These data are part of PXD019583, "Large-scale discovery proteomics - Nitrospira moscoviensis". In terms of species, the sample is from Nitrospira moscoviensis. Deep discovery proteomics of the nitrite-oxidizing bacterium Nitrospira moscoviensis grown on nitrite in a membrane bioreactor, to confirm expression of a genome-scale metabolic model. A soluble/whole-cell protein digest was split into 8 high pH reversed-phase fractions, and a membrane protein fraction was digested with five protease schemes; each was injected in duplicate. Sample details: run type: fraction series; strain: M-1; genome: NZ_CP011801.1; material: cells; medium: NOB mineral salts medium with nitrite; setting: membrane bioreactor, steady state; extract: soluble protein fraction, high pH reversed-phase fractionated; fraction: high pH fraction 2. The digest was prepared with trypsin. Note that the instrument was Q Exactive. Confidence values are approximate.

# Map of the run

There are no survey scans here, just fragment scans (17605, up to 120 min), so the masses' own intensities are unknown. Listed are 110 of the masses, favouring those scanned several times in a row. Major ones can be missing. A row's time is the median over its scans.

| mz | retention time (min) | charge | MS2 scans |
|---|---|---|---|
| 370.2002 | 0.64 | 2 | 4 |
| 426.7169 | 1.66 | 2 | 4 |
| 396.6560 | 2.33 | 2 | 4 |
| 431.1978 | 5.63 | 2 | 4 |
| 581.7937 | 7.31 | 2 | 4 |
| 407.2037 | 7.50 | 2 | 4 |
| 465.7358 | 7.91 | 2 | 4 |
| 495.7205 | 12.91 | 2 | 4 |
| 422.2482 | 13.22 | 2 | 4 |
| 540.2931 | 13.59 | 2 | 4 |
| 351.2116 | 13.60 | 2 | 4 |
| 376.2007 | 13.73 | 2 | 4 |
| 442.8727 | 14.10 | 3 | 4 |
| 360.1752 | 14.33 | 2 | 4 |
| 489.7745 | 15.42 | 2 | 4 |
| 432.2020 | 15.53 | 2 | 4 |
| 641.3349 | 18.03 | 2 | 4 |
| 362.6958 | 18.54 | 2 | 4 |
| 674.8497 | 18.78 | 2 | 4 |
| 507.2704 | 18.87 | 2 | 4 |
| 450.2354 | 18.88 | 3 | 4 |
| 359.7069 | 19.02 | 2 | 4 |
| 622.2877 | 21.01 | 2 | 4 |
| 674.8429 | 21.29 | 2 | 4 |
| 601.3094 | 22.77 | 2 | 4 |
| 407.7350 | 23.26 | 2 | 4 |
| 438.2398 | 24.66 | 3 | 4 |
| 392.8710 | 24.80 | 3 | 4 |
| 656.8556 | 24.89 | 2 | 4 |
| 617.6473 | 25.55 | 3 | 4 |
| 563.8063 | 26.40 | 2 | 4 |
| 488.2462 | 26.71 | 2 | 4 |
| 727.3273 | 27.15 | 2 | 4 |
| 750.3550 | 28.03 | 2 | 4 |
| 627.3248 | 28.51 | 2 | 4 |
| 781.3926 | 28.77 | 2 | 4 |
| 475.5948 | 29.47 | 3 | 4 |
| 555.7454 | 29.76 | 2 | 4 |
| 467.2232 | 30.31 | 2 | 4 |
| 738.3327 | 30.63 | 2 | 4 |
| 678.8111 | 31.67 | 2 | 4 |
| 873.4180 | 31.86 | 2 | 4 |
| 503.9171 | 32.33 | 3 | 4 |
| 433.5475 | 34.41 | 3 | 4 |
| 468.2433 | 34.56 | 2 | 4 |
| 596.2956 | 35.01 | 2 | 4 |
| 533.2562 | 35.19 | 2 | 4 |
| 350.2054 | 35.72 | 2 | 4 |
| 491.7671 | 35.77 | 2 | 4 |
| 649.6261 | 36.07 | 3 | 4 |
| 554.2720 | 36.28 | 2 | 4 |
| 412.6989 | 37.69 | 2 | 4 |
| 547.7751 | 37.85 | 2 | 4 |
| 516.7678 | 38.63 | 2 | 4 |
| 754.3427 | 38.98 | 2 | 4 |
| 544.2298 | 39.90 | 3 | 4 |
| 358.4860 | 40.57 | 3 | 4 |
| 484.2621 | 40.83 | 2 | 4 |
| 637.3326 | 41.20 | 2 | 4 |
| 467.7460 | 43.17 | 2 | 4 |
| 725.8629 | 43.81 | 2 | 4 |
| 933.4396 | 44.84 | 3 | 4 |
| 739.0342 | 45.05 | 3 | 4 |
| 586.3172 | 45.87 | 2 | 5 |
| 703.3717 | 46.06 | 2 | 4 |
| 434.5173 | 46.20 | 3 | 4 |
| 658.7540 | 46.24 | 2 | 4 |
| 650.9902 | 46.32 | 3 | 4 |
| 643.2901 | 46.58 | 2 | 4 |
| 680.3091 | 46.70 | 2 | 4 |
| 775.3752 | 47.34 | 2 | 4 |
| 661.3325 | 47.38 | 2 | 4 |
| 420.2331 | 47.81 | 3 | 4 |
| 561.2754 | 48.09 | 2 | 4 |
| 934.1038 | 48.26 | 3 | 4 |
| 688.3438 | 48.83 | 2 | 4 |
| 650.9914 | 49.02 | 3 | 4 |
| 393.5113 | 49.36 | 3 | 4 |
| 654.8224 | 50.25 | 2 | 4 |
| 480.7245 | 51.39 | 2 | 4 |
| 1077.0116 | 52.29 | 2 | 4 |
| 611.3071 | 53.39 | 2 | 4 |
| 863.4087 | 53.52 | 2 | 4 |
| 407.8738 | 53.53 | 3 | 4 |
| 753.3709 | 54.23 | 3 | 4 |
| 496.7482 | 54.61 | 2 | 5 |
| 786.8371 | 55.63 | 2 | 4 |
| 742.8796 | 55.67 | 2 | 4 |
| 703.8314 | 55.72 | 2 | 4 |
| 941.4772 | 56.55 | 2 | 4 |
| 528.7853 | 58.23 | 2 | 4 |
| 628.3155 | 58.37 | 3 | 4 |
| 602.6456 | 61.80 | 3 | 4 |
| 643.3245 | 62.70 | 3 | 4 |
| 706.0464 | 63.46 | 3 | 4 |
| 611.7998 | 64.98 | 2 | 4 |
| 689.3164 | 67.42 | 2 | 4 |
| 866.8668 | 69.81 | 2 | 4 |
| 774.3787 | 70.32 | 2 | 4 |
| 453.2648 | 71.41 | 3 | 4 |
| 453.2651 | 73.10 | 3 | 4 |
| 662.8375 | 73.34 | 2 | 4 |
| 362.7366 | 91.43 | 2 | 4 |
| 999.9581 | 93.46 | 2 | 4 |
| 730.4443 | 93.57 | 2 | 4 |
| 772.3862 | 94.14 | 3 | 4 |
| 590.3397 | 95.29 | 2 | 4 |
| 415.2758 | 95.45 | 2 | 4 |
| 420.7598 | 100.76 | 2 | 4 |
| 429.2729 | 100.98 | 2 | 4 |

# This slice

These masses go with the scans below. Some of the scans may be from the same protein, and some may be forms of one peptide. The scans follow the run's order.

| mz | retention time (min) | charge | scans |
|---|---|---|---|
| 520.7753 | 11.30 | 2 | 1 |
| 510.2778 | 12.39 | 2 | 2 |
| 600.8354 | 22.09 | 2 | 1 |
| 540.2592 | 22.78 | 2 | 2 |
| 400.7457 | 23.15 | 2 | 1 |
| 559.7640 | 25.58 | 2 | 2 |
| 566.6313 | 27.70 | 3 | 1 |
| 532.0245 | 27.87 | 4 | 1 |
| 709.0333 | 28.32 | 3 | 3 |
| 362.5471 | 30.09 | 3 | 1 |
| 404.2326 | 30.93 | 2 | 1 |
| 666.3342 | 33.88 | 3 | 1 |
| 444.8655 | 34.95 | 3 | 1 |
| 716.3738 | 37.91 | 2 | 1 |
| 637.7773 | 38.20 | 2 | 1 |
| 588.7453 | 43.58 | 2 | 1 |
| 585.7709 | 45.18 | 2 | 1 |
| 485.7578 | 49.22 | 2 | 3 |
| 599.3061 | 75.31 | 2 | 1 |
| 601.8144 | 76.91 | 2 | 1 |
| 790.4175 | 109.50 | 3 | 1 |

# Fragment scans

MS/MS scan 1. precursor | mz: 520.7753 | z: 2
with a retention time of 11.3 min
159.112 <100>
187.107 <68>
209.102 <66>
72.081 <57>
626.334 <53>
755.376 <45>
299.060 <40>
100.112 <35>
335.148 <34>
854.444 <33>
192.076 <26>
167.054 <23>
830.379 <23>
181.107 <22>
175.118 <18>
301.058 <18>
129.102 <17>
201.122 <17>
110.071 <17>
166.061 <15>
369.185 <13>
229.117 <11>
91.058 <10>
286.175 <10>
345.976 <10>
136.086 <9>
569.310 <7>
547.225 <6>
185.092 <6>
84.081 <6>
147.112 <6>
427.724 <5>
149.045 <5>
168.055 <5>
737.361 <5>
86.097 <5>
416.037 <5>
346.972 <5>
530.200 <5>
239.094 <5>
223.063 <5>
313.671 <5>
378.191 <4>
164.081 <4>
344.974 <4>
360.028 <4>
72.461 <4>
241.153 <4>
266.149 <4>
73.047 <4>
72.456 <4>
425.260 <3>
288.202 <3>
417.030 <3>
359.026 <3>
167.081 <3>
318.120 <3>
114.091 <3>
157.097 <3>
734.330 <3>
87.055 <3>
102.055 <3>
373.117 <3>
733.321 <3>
Best hit: SVVEGGSHLR
Probability: 99%
Competing matches: none in contention
Protein: Organic solvent tolerance-like N-terminal domain-containing protein (NITMOv2_1236, A0A0K2G9X0)
Fragment assignments:
V immonium	72.081
L/I immonium	86.097
E immonium	102.055
H immonium	110.071
a2	159.112
y1	175.118
b2	187.107
internal-VE-CO	201.122
internal-VE	229.117
b3	286.175
y2	288.202
y6^2	313.671
y7-H2O^2	369.185
y7^2	378.191
y3	425.260
y8^2	427.724
y5	569.310
y6	626.334
y7-H2O	737.361
y7	755.376
y8	854.444

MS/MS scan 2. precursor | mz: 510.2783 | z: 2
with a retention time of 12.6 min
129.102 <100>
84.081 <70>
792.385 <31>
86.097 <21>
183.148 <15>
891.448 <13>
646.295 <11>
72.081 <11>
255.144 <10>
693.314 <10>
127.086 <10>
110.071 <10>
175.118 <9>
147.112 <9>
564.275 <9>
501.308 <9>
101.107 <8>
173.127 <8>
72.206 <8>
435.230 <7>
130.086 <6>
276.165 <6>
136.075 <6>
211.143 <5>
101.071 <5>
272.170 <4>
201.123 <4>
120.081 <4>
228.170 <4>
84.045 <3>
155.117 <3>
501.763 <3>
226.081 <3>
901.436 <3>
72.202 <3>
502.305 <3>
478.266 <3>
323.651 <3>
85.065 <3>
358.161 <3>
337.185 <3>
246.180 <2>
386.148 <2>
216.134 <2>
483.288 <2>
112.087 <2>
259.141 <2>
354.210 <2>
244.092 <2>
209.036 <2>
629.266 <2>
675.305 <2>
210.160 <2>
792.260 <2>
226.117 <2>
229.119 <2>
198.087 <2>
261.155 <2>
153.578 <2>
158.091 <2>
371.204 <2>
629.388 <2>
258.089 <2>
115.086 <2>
Best hit: KVVEEYPR
Probability: 99%
Competing matches: none in contention
Protein: Uncharacterized protein (NITMOv2_3779, A0A0K2GGT6)
Fragment assignments:
V immonium	72.081
E-H2O immonium	84.045
K-NH3 immonium	84.081
a1	101.107
R-NH3 immonium	112.087
Y immonium	136.075
y1-NH3	158.091
y1	175.118
b2-H2O	210.160
b2-NH3	211.143
b2	228.170
y2-NH3	255.144
y2	272.170
internal-VEE	358.161
y3	435.230
precursor-NH3^2	501.763
y4	564.275
y5-H2O	675.305
y5	693.314
y6	792.385
y7	891.448

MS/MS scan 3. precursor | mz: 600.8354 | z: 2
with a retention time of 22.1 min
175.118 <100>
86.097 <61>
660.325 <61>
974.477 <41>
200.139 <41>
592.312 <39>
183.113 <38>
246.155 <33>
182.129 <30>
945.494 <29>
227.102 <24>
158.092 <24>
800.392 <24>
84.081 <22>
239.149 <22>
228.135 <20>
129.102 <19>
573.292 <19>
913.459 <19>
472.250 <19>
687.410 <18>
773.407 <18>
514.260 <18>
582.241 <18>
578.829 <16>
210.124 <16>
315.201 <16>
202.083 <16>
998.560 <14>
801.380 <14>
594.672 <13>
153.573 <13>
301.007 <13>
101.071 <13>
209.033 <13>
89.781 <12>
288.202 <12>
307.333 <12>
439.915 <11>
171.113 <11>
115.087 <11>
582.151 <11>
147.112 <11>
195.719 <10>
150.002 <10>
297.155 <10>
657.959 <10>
Best hit: VREETGQLLR
Probability: 99%
Competing matches: none in contention
Protein: 1-deoxy-D-xylulose-5-phosphate synthase (dxs, A0A0K2G973)
Fragment assignments:
L/I immonium	86.097
Q immonium	101.071
y1-NH3	158.092
y1	175.118
b2-NH3	239.149
y2	288.202
b4	514.260
y6	687.410
b7	800.392
b8	913.459
y8	945.494
Probably mixed in: QVSNISTPEAR (2+, m/z 601.31): b2 228.135, y2 246.155, y4 472.250, y5 573.292, y6 660.325, y7 773.407

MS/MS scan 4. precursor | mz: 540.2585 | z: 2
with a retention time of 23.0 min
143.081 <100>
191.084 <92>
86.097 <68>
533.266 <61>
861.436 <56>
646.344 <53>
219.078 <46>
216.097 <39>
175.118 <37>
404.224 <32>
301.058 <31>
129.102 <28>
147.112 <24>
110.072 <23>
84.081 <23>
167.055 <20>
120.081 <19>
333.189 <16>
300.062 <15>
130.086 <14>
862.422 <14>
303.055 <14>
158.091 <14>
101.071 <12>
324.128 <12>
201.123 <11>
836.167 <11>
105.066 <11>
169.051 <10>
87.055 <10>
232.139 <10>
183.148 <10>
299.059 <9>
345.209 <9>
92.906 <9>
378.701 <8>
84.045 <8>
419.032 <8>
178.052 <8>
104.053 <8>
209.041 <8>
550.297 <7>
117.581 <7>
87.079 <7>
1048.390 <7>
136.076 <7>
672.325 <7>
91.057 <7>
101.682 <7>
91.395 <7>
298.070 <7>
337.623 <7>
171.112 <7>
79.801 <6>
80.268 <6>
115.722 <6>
Best hit: SMSQIEATGR
Probability: 99%
Competing matches: none in contention
Protein: Organic solvent tolerance-like N-terminal domain-containing protein (NITMOv2_1236, A0A0K2G9X0)
Fragment assignments:
E-H2O immonium	84.045
L/I immonium	86.097
Q immonium	101.071
M immonium	104.053
y1-NH3	158.091
y1	175.118
a2	191.084
internal-SQ	216.097
b2	219.078
y2	232.139
y3	333.189
y7-H2O^2	378.701
y4	404.224
y5	533.266
y6	646.344
y8	861.436

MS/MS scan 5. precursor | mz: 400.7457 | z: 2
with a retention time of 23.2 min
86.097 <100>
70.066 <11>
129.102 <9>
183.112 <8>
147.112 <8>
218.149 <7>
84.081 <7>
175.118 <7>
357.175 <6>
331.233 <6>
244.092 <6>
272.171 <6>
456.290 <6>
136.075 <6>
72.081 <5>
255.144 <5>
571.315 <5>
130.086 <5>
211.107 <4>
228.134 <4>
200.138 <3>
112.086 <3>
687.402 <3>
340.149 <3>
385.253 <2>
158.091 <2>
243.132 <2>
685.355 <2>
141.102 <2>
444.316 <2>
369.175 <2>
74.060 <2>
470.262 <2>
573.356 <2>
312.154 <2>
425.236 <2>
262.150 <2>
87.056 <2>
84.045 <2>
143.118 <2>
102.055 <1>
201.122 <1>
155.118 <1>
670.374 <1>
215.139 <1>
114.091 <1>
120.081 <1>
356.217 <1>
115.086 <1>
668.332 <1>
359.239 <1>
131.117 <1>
Best hit: LNEILAK
Probability: 99%
Competing matches: none in contention
Protein: ATP-dependent Clp protease proteolytic subunit (clpP, A0A0K2G6Z7)
Fragment assignments:
E-H2O immonium	84.045
K-NH3 immonium	84.081
L/I immonium	86.097
N immonium	87.056
E immonium	102.055
y1-H2O	129.102
y1-NH3	130.086
y1	147.112
a2	200.138
y2-NH3	201.122
b2-NH3	211.107
internal-EI-CO	215.139
y2	218.149
b2	228.134
internal-EI	243.132
internal-NE	244.092
y3	331.233
b3-NH3	340.149
internal-EIL	356.217
b3	357.175
y4	444.316
b4	470.262
y5	573.356
y6-NH3	670.374
y6	687.402

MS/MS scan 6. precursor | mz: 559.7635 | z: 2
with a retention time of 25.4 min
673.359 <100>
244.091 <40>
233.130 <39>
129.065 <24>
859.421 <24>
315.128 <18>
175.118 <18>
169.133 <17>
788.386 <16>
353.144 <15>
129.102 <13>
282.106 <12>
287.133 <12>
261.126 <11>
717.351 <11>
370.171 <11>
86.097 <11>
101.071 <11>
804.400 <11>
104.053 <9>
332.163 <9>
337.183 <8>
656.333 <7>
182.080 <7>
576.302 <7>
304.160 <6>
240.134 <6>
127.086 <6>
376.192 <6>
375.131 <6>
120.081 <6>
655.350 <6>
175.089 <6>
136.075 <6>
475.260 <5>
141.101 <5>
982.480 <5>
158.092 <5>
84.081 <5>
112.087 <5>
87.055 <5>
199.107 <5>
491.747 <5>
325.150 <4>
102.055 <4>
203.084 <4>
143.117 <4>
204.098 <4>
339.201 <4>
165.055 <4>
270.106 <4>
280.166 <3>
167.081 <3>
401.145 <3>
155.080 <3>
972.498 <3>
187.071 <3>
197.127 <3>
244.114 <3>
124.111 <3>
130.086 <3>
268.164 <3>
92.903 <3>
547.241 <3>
Best hit: GADAMPTVSNR
Probability: 99%
Competing matches: none in contention
Protein: Organic solvent tolerance-like N-terminal domain-containing protein (NITMOv2_1236, A0A0K2G9X0)
Fragment assignments:
N immonium	87.055
a2	101.071
M immonium	104.053
R-NH3 immonium	112.087
b2	129.065
y1-NH3	158.092
internal-AM-CO	175.089
y1	175.118
internal-AD	187.071
internal-PT	199.107
internal-AM	203.084
b3	244.091
a4	287.133
b4	315.128
y6^2	337.183
y3	376.192
y4	475.260
y5	576.302
y6-H2O	655.350
y6-NH3	656.333
y6	673.359
y7	804.400
Probably mixed in: M[Oxidation]IAAGLNEER (2+, m/z 560.28): b2 261.126, y2 304.160, b3 332.163, y4 547.241, y6 717.351, y7 788.386, y8 859.421

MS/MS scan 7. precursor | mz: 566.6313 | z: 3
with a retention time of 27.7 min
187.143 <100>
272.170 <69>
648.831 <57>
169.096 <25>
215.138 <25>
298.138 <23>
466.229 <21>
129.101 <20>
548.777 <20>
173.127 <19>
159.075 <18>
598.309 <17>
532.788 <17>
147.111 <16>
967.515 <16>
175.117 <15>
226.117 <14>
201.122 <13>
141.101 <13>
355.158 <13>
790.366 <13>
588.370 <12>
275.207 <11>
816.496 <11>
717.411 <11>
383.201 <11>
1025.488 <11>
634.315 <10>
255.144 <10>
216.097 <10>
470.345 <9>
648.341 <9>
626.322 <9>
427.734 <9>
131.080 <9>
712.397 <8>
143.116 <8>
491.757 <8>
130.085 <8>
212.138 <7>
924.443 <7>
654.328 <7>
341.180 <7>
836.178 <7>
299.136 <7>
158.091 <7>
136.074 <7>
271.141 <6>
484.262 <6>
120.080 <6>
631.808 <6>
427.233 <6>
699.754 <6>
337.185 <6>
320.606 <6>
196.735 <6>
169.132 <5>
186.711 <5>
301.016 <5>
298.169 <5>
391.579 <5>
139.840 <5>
Best hit: PAPAEPAPPSAPQPDKK
Probability: 99%
Competing matches: none in contention
Protein: Uncharacterized protein (NITMOv2_3779, A0A0K2GGT6)
Fragment assignments:
y1-H2O	129.101
y1-NH3	130.085
a2	141.101
y1	147.111
b2	169.096
y2	275.207
internal-PAE	298.138
b4	337.185
internal-PDK	341.180
b5	466.229
y9^2	484.262
y10^2	532.788
y5-NH3	598.309
b7	634.315
y6	712.397
y9	967.515

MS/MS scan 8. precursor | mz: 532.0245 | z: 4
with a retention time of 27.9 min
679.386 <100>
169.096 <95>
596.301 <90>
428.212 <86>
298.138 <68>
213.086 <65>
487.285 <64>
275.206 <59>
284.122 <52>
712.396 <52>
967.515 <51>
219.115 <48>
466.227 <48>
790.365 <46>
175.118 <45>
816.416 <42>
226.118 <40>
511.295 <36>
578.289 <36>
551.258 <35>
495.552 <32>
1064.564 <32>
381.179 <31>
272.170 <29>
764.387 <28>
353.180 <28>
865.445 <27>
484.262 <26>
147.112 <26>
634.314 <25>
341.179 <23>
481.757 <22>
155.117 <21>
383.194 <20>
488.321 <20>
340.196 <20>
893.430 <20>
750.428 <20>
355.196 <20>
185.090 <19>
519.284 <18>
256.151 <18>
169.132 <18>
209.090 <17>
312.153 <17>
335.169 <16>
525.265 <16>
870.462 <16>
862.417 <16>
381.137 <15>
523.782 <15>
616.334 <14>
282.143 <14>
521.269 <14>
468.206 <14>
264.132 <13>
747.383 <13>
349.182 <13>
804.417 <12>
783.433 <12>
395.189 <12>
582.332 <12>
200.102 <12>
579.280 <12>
Against scan 7, the neutral mass is about 427.20 Da heavier. Shared peaks include that scan's y1, y2, y6, y9 and y9^2. Moved by the same mass: scan 7's b2 to 596.301 (b6 here), b4 to 764.387 (b8 here), b5 to 893.430 (b9 here).
Best hit: KSPDPAPAEPAPPSAPQPDKK
Probability: 99%
Competing matches: none in contention
Protein: Uncharacterized protein (NITMOv2_3779, A0A0K2GGT6)
Fragment assignments:
y1	147.112
internal-PPS-H2O	264.132
y2	275.206
internal-PPS	282.143
internal-DPA	284.122
internal-PAE	298.138
internal-PDK	341.179
internal-APPS	353.180
internal-PAEP	395.189
b4	428.212
internal-PAPAE	466.227
y9^2	484.262
y4	487.285
internal-PAPPSA	521.269
y10-H2O^2	523.782
b5	525.265
b6-H2O	578.289
b6-NH3	579.280
b6	596.301
y6	712.396
b8	764.387
y7	783.433
y8	870.462
b9	893.430
y9	967.515
y10	1064.564

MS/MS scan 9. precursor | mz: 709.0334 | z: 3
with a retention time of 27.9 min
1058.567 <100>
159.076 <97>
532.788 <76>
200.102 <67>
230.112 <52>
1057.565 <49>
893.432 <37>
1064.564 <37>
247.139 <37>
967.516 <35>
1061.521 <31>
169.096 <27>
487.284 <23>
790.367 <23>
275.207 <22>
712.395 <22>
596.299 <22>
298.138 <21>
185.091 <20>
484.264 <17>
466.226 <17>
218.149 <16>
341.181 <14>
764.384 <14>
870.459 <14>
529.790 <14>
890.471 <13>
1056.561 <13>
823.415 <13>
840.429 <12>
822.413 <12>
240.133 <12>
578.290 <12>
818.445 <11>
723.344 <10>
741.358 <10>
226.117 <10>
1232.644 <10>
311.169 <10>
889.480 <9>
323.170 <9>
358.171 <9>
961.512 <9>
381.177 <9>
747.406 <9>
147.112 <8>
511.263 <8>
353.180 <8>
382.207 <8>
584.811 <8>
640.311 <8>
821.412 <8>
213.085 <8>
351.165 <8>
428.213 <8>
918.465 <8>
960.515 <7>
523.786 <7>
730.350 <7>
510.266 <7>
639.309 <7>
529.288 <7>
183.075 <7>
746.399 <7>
Same neutral mass as scan 8, at another charge and at about the same time. Shared peaks include scan 8's y1, y2, y4, y6, y8, y9, y9^2 and y10.
Best hit: KSPDPAPAEPAPPSAPQPDKK
Probability: 99%
Competing matches: none in contention
Protein: Uncharacterized protein (NITMOv2_3779, A0A0K2GGT6)
Fragment assignments:
y1	147.112
internal-APA	240.133
y2	275.207
internal-PAE	298.138
internal-PQP	323.170
internal-PDK	341.181
internal-APPS	353.180
internal-PDPA	381.177
b4	428.213
internal-PAPAE	466.226
y9^2	484.264
y4	487.284
y10-H2O^2	523.786
y10^2	532.788
b6-H2O	578.290
b6	596.299
y6	712.395
b8	764.384
y17-H2O^2	840.429
y8	870.459
b9	893.432
y9	967.516
b11	1061.521
y10	1064.564

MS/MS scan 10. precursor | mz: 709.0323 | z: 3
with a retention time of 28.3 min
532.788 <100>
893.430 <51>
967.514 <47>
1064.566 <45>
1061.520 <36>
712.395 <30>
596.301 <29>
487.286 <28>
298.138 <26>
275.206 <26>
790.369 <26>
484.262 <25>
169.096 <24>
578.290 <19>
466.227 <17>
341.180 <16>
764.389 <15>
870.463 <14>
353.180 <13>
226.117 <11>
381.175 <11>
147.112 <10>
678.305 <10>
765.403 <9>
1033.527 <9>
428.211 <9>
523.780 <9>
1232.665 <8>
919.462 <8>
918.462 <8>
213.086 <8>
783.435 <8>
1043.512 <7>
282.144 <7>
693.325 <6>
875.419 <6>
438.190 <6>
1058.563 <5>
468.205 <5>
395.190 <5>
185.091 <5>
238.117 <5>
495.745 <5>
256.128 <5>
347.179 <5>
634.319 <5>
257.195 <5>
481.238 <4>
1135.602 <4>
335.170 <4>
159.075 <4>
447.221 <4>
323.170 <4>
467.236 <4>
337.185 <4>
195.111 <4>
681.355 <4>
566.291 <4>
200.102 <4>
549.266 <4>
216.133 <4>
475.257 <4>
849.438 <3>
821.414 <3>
The same precursor as scan 9 and at about the same time. Shared peaks include scan 9's y2, y4, y6, y8, y9, y9^2, y10 and y10^2.
Best hit: KSPDPAPAEPAPPSAPQPDKK
Probability: 99%
Competing matches: none in contention
Protein: Uncharacterized protein (NITMOv2_3779, A0A0K2GGT6)
Fragment assignments:
y1	147.112
internal-SA	159.075
internal-PA	169.096
internal-SP	185.091
internal-PP	195.111
internal-PD	213.086
b2	216.133
internal-PQ	226.117
internal-PSA-H2O	238.117
internal-PSA	256.128
y2-H2O	257.195
y2	275.206
internal-PPS	282.144
internal-PAE	298.138
internal-PQP	323.170
internal-PAPA	337.185
internal-PDK	341.180
b7^2	347.179
internal-APPS	353.180
internal-PDPA	381.175
internal-PAEP	395.190
b4	428.211
b9^2	447.221
internal-PAPAE	466.227
y9-H2O^2	475.257
internal-PSAPQ	481.238
y9^2	484.262
y4	487.286
b10^2	495.745
y10-H2O^2	523.780
y10^2	532.788
internal-PDPAPA	549.266
internal-PQPDK	566.291
b6-H2O	578.290
b6	596.301
y13^2	681.355
y6	712.395
b8	764.389
y15^2	765.403
y7	783.435
y17^2	849.438
y8	870.463
b9-H2O	875.419
b9	893.430
y9	967.514
a11	1033.527
b11-H2O	1043.512
b11	1061.520
y10	1064.566
y11	1135.602
y12	1232.665

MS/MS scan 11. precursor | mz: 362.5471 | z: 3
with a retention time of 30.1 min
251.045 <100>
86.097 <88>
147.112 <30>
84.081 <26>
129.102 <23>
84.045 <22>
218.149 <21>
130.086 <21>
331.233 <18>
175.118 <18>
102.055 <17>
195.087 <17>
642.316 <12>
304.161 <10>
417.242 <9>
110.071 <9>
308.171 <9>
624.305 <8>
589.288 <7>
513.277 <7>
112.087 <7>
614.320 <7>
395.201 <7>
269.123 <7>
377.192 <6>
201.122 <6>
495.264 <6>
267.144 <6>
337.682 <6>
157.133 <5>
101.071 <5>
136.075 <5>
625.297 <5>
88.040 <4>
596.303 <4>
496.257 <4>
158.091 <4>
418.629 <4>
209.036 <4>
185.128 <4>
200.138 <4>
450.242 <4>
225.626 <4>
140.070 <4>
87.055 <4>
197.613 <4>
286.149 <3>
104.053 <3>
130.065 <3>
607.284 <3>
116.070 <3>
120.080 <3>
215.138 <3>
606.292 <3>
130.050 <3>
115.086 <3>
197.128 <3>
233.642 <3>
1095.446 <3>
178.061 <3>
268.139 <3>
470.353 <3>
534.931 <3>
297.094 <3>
Compared with scan 5, the neutral mass is about 285.14 Da heavier. Shared peaks include scan 5's y1, y2 and y3. Moved by the same mass: that scan's b2 to 513.277 (b4 here), b3 to 642.316 (b5 here).
Best hit: ERLNEILAK
Probability: 99%
Competing matches: none in contention
Protein: ATP-dependent Clp protease proteolytic subunit (clpP, A0A0K2G6Z7)
Fragment assignments:
E-H2O immonium	84.045
K-NH3 immonium	84.081
L/I immonium	86.097
N immonium	87.055
a1	102.055
R-NH3 immonium	112.087
y1-H2O	129.102
y1-NH3	130.086
y1	147.112
y2-H2O	200.138
y2-NH3	201.122
y2	218.149
b2-H2O	268.139
b2-NH3	269.123
b2	286.149
y3	331.233
b4-H2O	495.264
b4	513.277
a5	614.320
b5-H2O	624.305
b5-NH3	625.297
b5	642.316
Probably mixed in: GHLSVGDLER (3+, m/z 361.52): y1 175.118, b2 195.087, y2 304.161, b3 308.171, b4 395.201, y3 417.242, y5 589.288

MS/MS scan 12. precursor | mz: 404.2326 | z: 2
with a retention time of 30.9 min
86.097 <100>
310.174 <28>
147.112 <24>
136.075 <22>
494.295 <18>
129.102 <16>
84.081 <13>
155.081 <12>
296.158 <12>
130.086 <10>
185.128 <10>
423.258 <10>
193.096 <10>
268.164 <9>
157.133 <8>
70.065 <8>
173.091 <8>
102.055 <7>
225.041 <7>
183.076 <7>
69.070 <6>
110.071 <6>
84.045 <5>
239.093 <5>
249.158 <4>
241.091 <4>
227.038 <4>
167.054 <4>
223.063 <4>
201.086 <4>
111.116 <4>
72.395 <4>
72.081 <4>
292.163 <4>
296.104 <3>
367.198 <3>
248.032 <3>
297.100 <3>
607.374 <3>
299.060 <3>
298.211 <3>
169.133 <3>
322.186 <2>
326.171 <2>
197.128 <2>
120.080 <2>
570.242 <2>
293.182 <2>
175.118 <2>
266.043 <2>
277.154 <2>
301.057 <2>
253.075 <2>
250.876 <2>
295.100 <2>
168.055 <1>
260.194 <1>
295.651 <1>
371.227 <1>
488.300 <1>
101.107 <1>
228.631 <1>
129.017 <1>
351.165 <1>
Best hit: EAIALYK
Probability: 99%
Competing matches: none in contention
Protein: Uncharacterized protein (NITMOv2_3779, A0A0K2GGT6)
Fragment assignments:
E-H2O immonium	84.045
K-NH3 immonium	84.081
L/I immonium	86.097
K immonium	101.107
a1	102.055
y1-H2O	129.102
y1-NH3	130.086
Y immonium	136.075
y1	147.112
internal-AI-CO	157.133
a2	173.091
b2-H2O	183.076
internal-AI	185.128
b2	201.086
internal-LY-CO	249.158
internal-LY	277.154
y2-H2O	292.163
b3-H2O	296.158
internal-IAL	298.211
y2	310.174
b4-H2O	367.198
y3	423.258
y4	494.295
y5	607.374

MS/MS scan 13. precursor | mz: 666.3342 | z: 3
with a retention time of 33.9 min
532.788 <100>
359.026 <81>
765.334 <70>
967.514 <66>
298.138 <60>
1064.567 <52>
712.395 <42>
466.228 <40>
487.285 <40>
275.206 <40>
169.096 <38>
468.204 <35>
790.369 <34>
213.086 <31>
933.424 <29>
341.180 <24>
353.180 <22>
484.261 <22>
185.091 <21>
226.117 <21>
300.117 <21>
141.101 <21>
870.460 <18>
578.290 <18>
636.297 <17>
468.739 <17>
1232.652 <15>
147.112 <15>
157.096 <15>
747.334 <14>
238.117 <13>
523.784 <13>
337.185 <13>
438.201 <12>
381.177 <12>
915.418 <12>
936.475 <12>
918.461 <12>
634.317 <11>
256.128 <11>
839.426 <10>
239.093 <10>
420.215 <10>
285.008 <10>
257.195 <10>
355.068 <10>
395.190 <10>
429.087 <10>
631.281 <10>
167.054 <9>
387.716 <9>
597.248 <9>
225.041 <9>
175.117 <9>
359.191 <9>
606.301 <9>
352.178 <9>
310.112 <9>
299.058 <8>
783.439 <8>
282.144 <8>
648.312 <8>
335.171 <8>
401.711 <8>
Against scan 8, this peptide measures about 128.09 Da lighter. Shared peaks include that scan's y1, y2, y4, y6, y8, y9, y9^2 and y10. Shifted by that mass: that scan's b4 to 300.117 (b3 here), b6 to 468.204 (b5 here), b8 to 636.297 (b7 here), b9 to 765.334 (b8 here).
Best hit: SPDPAPAEPAPPSAPQPDKK
Probability: 99%
Competing matches: none in contention
Protein: Uncharacterized protein (NITMOv2_3779, A0A0K2GGT6)
Fragment assignments:
internal-PA-CO	141.101
y1	147.112
a2	157.096
internal-PA	169.096
b2	185.091
internal-PD	213.086
internal-PQ	226.117
internal-PSA-H2O	238.117
internal-PSA	256.128
y2-H2O	257.195
y2	275.206
internal-PPS	282.144
internal-PAE	298.138
b3	300.117
internal-PAPA	337.185
internal-PDK	341.180
internal-APPS	353.180
internal-PDPA	381.177
internal-PAEP	395.190
internal-PAPAE	466.228
b5	468.204
y9^2	484.261
y4	487.285
y10-H2O^2	523.784
y10^2	532.788
internal-PPSAPQ	578.290
b7	636.297
y6	712.395
b8	765.334
y8	870.460
b10-H2O	915.418
b10	933.424
y9	967.514
y10	1064.567
y12	1232.652

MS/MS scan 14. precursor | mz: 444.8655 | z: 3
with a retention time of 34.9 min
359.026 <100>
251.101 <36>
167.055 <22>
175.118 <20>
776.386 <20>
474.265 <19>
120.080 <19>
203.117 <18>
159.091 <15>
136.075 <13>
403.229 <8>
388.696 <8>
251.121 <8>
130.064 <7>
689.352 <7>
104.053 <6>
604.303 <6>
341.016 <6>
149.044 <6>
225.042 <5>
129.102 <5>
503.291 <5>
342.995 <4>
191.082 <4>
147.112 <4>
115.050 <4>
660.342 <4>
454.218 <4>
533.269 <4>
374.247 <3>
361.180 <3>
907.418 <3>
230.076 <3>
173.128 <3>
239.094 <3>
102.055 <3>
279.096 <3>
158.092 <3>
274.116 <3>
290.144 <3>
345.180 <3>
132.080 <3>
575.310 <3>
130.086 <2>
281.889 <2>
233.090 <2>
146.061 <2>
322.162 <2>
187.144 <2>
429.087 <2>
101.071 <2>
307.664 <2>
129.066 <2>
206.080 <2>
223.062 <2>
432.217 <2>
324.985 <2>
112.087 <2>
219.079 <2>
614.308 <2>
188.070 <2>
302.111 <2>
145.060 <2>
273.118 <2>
Best hit: DYFMSGEEAKR
Probability: 99%
Competing matches: none in contention
Protein: ATP-dependent Clp protease proteolytic subunit (clpP, A0A0K2G6Z7)
Fragment assignments:
E immonium	102.055
M immonium	104.053
R-NH3 immonium	112.087
F immonium	120.080
Y immonium	136.075
y1-NH3	158.092
y1	175.118
a2	251.101
b2	279.096
y5-H2O^2	307.664
y6^2	345.180
y3	374.247
y7^2	388.696
y8^2	454.218
y4	503.291
y6	689.352
y7	776.386
y8	907.418
Probably mixed in: GGDWALDR (2+, m/z 445.21): b2 115.050, b3 230.076, y2 290.144, y3 403.229, y4 474.265, y5 660.342

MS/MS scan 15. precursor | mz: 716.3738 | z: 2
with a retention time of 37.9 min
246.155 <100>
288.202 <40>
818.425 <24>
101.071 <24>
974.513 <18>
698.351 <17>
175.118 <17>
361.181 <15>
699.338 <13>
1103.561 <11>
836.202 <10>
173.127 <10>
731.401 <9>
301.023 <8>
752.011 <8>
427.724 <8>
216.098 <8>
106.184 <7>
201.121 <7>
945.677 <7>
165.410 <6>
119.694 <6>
Best hit: LSQEGVSTAVVN[Deamidated]AR
Probability: 99%
Competing matches: none in contention
Protein: 1-deoxy-D-xylulose-5-phosphate synthase (dxs, A0A0K2G973)
Fragment assignments:
Q immonium	101.071
a2	173.127
y1	175.118
b2	201.121
internal-SQ	216.098
y2	246.155
y3	361.181
y7	731.401
y8	818.425
y10	974.513
y11	1103.561

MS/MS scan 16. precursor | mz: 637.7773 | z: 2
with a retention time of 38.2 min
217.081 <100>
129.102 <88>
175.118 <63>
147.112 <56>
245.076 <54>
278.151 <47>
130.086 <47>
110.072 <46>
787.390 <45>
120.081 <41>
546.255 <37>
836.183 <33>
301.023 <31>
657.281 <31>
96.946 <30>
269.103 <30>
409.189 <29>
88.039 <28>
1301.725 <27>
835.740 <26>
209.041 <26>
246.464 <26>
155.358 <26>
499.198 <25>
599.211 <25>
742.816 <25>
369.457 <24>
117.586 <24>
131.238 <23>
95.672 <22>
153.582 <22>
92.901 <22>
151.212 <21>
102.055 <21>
Best hit: DENELQHMMK
Probability: 99%
Competing matches: none in contention
Protein: 1-deoxy-D-xylulose-5-phosphate synthase (dxs, A0A0K2G973)
Fragment assignments:
a1	88.039
E immonium	102.055
H immonium	110.072
y1-H2O	129.102
y1-NH3	130.086
y1	147.112
a2	217.081
b2	245.076
internal-HM	269.103
y2	278.151
y3	409.189
b8^2	499.198
y4	546.255
y5-NH3	657.281
y6	787.390

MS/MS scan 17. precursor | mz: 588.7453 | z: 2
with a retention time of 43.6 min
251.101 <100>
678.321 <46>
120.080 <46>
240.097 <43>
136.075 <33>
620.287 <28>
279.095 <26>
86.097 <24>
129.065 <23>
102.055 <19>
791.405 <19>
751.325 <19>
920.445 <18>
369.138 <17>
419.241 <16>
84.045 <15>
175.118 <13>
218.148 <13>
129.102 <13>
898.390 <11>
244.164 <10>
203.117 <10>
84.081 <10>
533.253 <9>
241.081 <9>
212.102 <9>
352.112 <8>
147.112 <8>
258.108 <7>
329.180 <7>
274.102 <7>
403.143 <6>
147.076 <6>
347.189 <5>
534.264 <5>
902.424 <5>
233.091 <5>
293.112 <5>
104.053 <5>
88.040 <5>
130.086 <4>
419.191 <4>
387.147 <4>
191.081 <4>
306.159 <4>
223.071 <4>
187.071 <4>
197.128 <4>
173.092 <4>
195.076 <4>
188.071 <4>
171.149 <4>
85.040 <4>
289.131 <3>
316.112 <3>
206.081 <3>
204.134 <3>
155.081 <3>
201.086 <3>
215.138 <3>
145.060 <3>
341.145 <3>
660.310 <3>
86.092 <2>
Relative to scan 14, this peptide measures about 156.10 Da lighter. Recurring here: scan 14's b2. Shifted by that mass: that scan's y3 to 218.148 (y2 here), y4 to 347.189 (y3 here), y6 to 533.253 (y5 here), y7 to 620.287 (y6 here), y8 to 751.325 (y7 here).
Best hit: DYFMSGEEAK
Probability: 99%
Competing matches: none in contention
Protein: ATP-dependent Clp protease proteolytic subunit (clpP, A0A0K2G6Z7)
Fragment assignments:
E-H2O immonium	84.045
K-NH3 immonium	84.081
a1	88.040
E immonium	102.055
M immonium	104.053
F immonium	120.080
y1-H2O	129.102
y1-NH3	130.086
Y immonium	136.075
internal-SG	145.060
y1	147.112
internal-EA-CO	173.092
internal-GE	187.071
internal-EA	201.086
y2	218.148
a2	251.101
internal-SGE	274.102
b2	279.095
internal-GEE	316.112
y3-H2O	329.180
y3	347.189
internal-SGEE	403.143
y5	533.253
y6	620.287
y7	751.325
y8	898.390
Probably mixed in: EQELGSDLMR (2+, m/z 589.28): y1 175.118, b2 258.108, y2 306.159, b3 387.147, y3 419.241, y4 534.264, y6 678.321, y7 791.405, y8 920.445

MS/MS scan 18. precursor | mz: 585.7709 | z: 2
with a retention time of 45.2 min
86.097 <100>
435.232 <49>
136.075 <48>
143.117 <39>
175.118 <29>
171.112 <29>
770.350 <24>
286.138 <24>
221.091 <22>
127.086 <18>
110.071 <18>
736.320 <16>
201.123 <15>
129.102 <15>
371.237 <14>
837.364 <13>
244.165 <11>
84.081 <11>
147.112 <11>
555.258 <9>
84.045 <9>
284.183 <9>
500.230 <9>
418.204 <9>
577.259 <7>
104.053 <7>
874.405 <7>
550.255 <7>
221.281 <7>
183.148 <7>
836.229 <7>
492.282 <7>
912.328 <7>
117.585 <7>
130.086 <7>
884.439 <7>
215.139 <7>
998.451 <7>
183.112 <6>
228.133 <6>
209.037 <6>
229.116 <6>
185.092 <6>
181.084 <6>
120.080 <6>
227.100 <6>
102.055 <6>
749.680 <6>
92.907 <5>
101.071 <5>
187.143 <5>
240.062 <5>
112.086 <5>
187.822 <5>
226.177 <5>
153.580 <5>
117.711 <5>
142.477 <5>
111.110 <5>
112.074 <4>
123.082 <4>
Best hit: YGLTADDPYR
Probability: 99%
Competing matches: none in contention
Protein: Putative pentaheme cytochrome c (NITMOv2_3598, A0A0K2GGB1)
Fragment assignments:
L/I immonium	86.097
R-NH3 immonium	112.086
Y immonium	136.075
y1	175.118
b2	221.091
y3-NH3	418.204
b4	435.232
y4	550.255
precursor-NH3^2	577.259
b7	736.320
y7	837.364

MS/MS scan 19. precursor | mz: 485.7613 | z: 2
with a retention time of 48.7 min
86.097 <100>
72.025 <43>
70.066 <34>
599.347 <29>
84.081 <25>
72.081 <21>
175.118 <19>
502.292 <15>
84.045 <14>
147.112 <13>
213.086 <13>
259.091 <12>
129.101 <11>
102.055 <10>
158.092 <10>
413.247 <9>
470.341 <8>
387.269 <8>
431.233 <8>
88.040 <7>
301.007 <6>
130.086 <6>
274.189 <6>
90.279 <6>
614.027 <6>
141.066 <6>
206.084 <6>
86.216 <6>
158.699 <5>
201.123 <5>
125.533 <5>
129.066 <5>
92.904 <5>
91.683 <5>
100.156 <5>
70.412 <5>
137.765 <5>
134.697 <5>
Best hit: EELPDLVR
Probability: 99%
Competing matches: none in contention
Protein: Phospholipase/carboxylesterase/thioesterase domain-containing protein (NITMOv2_3189, A0A0K2GF54)
Fragment assignments:
P immonium	70.066
V immonium	72.081
E-H2O immonium	84.045
L/I immonium	86.097
D immonium	88.040
a1	102.055
y1-NH3	158.092
y1	175.118
internal-PD	213.086
b2	259.091
y2	274.189
y3	387.269
y4	502.292
y5	599.347

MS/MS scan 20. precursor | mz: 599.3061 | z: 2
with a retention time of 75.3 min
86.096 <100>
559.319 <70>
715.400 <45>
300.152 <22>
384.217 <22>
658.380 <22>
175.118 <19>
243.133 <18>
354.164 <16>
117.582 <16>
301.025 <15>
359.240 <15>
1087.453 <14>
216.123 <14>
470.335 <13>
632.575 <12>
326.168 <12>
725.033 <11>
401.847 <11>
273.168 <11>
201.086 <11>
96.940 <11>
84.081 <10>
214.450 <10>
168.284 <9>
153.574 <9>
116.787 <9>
Best hit: [Gln->pyro-Glu]-QELEGVAELAR
Probability: 99%
Competing matches: none in contention
Protein: Aminotransferase (NITMOv2_4823, A0A0K2GJS5)
Fragment assignments:
L/I immonium	86.096
y1	175.118
internal-AE	201.086
internal-EL	243.133
internal-LEG	300.152
a3	326.168
b3	354.164
y3	359.240
y5	559.319
y6	658.380
y7	715.400

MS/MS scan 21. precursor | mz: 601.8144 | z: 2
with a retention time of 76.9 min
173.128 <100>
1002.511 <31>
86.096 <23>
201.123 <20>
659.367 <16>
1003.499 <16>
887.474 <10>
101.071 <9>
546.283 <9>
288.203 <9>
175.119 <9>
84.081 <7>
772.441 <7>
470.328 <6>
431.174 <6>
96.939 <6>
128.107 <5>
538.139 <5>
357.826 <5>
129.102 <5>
Best hit: TVDDIIEELR
Probability: 99%
Competing matches: none in contention
Protein: Sulfate adenylyltransferase subunit 2 (cysD, A0A0K2G762)
Fragment assignments:
L/I immonium	86.096
a2	173.128
y1	175.119
b2	201.123
y2	288.203
b4	431.174
y4	546.283
y5	659.367
y7	887.474
y8	1002.511

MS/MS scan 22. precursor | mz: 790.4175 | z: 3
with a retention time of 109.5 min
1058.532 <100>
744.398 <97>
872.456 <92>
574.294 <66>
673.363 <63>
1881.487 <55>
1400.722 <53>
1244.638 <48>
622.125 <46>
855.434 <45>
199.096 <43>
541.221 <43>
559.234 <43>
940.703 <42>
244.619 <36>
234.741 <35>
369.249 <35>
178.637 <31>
Best hit: DGTDVAIIAIGVSVWQAVQAAER
Probability: 90%
Competing matches: none in contention
Protein: 1-deoxy-D-xylulose-5-phosphate synthase (dxs, A0A0K2G973)
Fragment assignments:
internal-AIIA	369.249
b6-H2O	541.221
b6	559.234
y5	574.294
y6	673.363
y7	744.398
y8-NH3	855.434
y8	872.456
y9	1058.532
y11	1244.638
y13	1400.722

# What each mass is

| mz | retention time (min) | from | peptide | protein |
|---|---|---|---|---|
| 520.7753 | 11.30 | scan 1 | SVVEGGSHLR | Organic solvent tolerance-like N-terminal domain-containing protein (A0A0K2G9X0) |
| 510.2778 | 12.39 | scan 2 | KVVEEYPR | Uncharacterized protein (A0A0K2GGT6) |
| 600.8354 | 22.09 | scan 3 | VREETGQLLR | dxs |
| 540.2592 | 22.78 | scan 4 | SMSQIEATGR | Organic solvent tolerance-like N-terminal domain-containing protein (A0A0K2G9X0) |
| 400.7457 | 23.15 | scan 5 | LNEILAK | clpP |
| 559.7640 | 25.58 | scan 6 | GADAMPTVSNR | Organic solvent tolerance-like N-terminal domain-containing protein (A0A0K2G9X0) |
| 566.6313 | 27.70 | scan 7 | PAPAEPAPPSAPQPDKK | Uncharacterized protein (A0A0K2GGT6) |
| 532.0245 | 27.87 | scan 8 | KSPDPAPAEPAPPSAPQPDKK | Uncharacterized protein (A0A0K2GGT6) |
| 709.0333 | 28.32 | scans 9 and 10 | KSPDPAPAEPAPPSAPQPDKK | Uncharacterized protein (A0A0K2GGT6) |
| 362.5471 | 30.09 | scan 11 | ERLNEILAK | clpP |
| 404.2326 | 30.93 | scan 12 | EAIALYK | Uncharacterized protein (A0A0K2GGT6) |
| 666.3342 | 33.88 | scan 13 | SPDPAPAEPAPPSAPQPDKK | Uncharacterized protein (A0A0K2GGT6) |
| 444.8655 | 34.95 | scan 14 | DYFMSGEEAKR | clpP |
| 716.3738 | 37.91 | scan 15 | LSQEGVSTAVVN[Deamidated]AR | dxs |
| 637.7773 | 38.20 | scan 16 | DENELQHMMK | dxs |
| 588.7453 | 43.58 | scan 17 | DYFMSGEEAK | clpP |
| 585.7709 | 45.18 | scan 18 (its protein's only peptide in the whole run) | YGLTADDPYR | Putative pentaheme cytochrome c (A0A0K2GGB1) (rests on one peptide) |
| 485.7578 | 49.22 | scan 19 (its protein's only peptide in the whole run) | EELPDLVR | Phospholipase/carboxylesterase/thioesterase domain-containing protein (A0A0K2GF54) (rests on one peptide) |
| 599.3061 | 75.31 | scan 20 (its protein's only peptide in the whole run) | [Gln->pyro-Glu]-QELEGVAELAR | Aminotransferase (A0A0K2GJS5) (rests on one peptide) |
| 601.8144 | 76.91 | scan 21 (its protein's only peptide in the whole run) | TVDDIIEELR | cysD (rests on one peptide) |
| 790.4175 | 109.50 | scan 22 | DGTDVAIIAIGVSVWQAVQAAER | dxs |

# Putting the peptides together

- Scans 1, 4 and 6: 3 peptides of Organic solvent tolerance-like N-terminal domain-containing protein (NITMOv2_1236, A0A0K2G9X0). These scans cover residues 105-125 and 178-187 of its 196 residues.
- Scans 2, 7, 8, 9, 10, 12 and 13: 5 peptides of Uncharacterized protein (NITMOv2_3779, A0A0K2GGT6). These scans cover residues 93-107 and 236-256 of its 256 residues.
- Scans 3, 15, 16 and 22: 4 peptides of 1-deoxy-D-xylulose-5-phosphate synthase (dxs, A0A0K2G973). These scans cover residues 201-210, 449-458 and 498-534 of its 648 residues.
- Scans 5, 11, 14 and 17: 4 peptides of ATP-dependent Clp protease proteolytic subunit (clpP, A0A0K2G6Z7). These scans cover residues 147-155 and 171-181 of its 210 residues.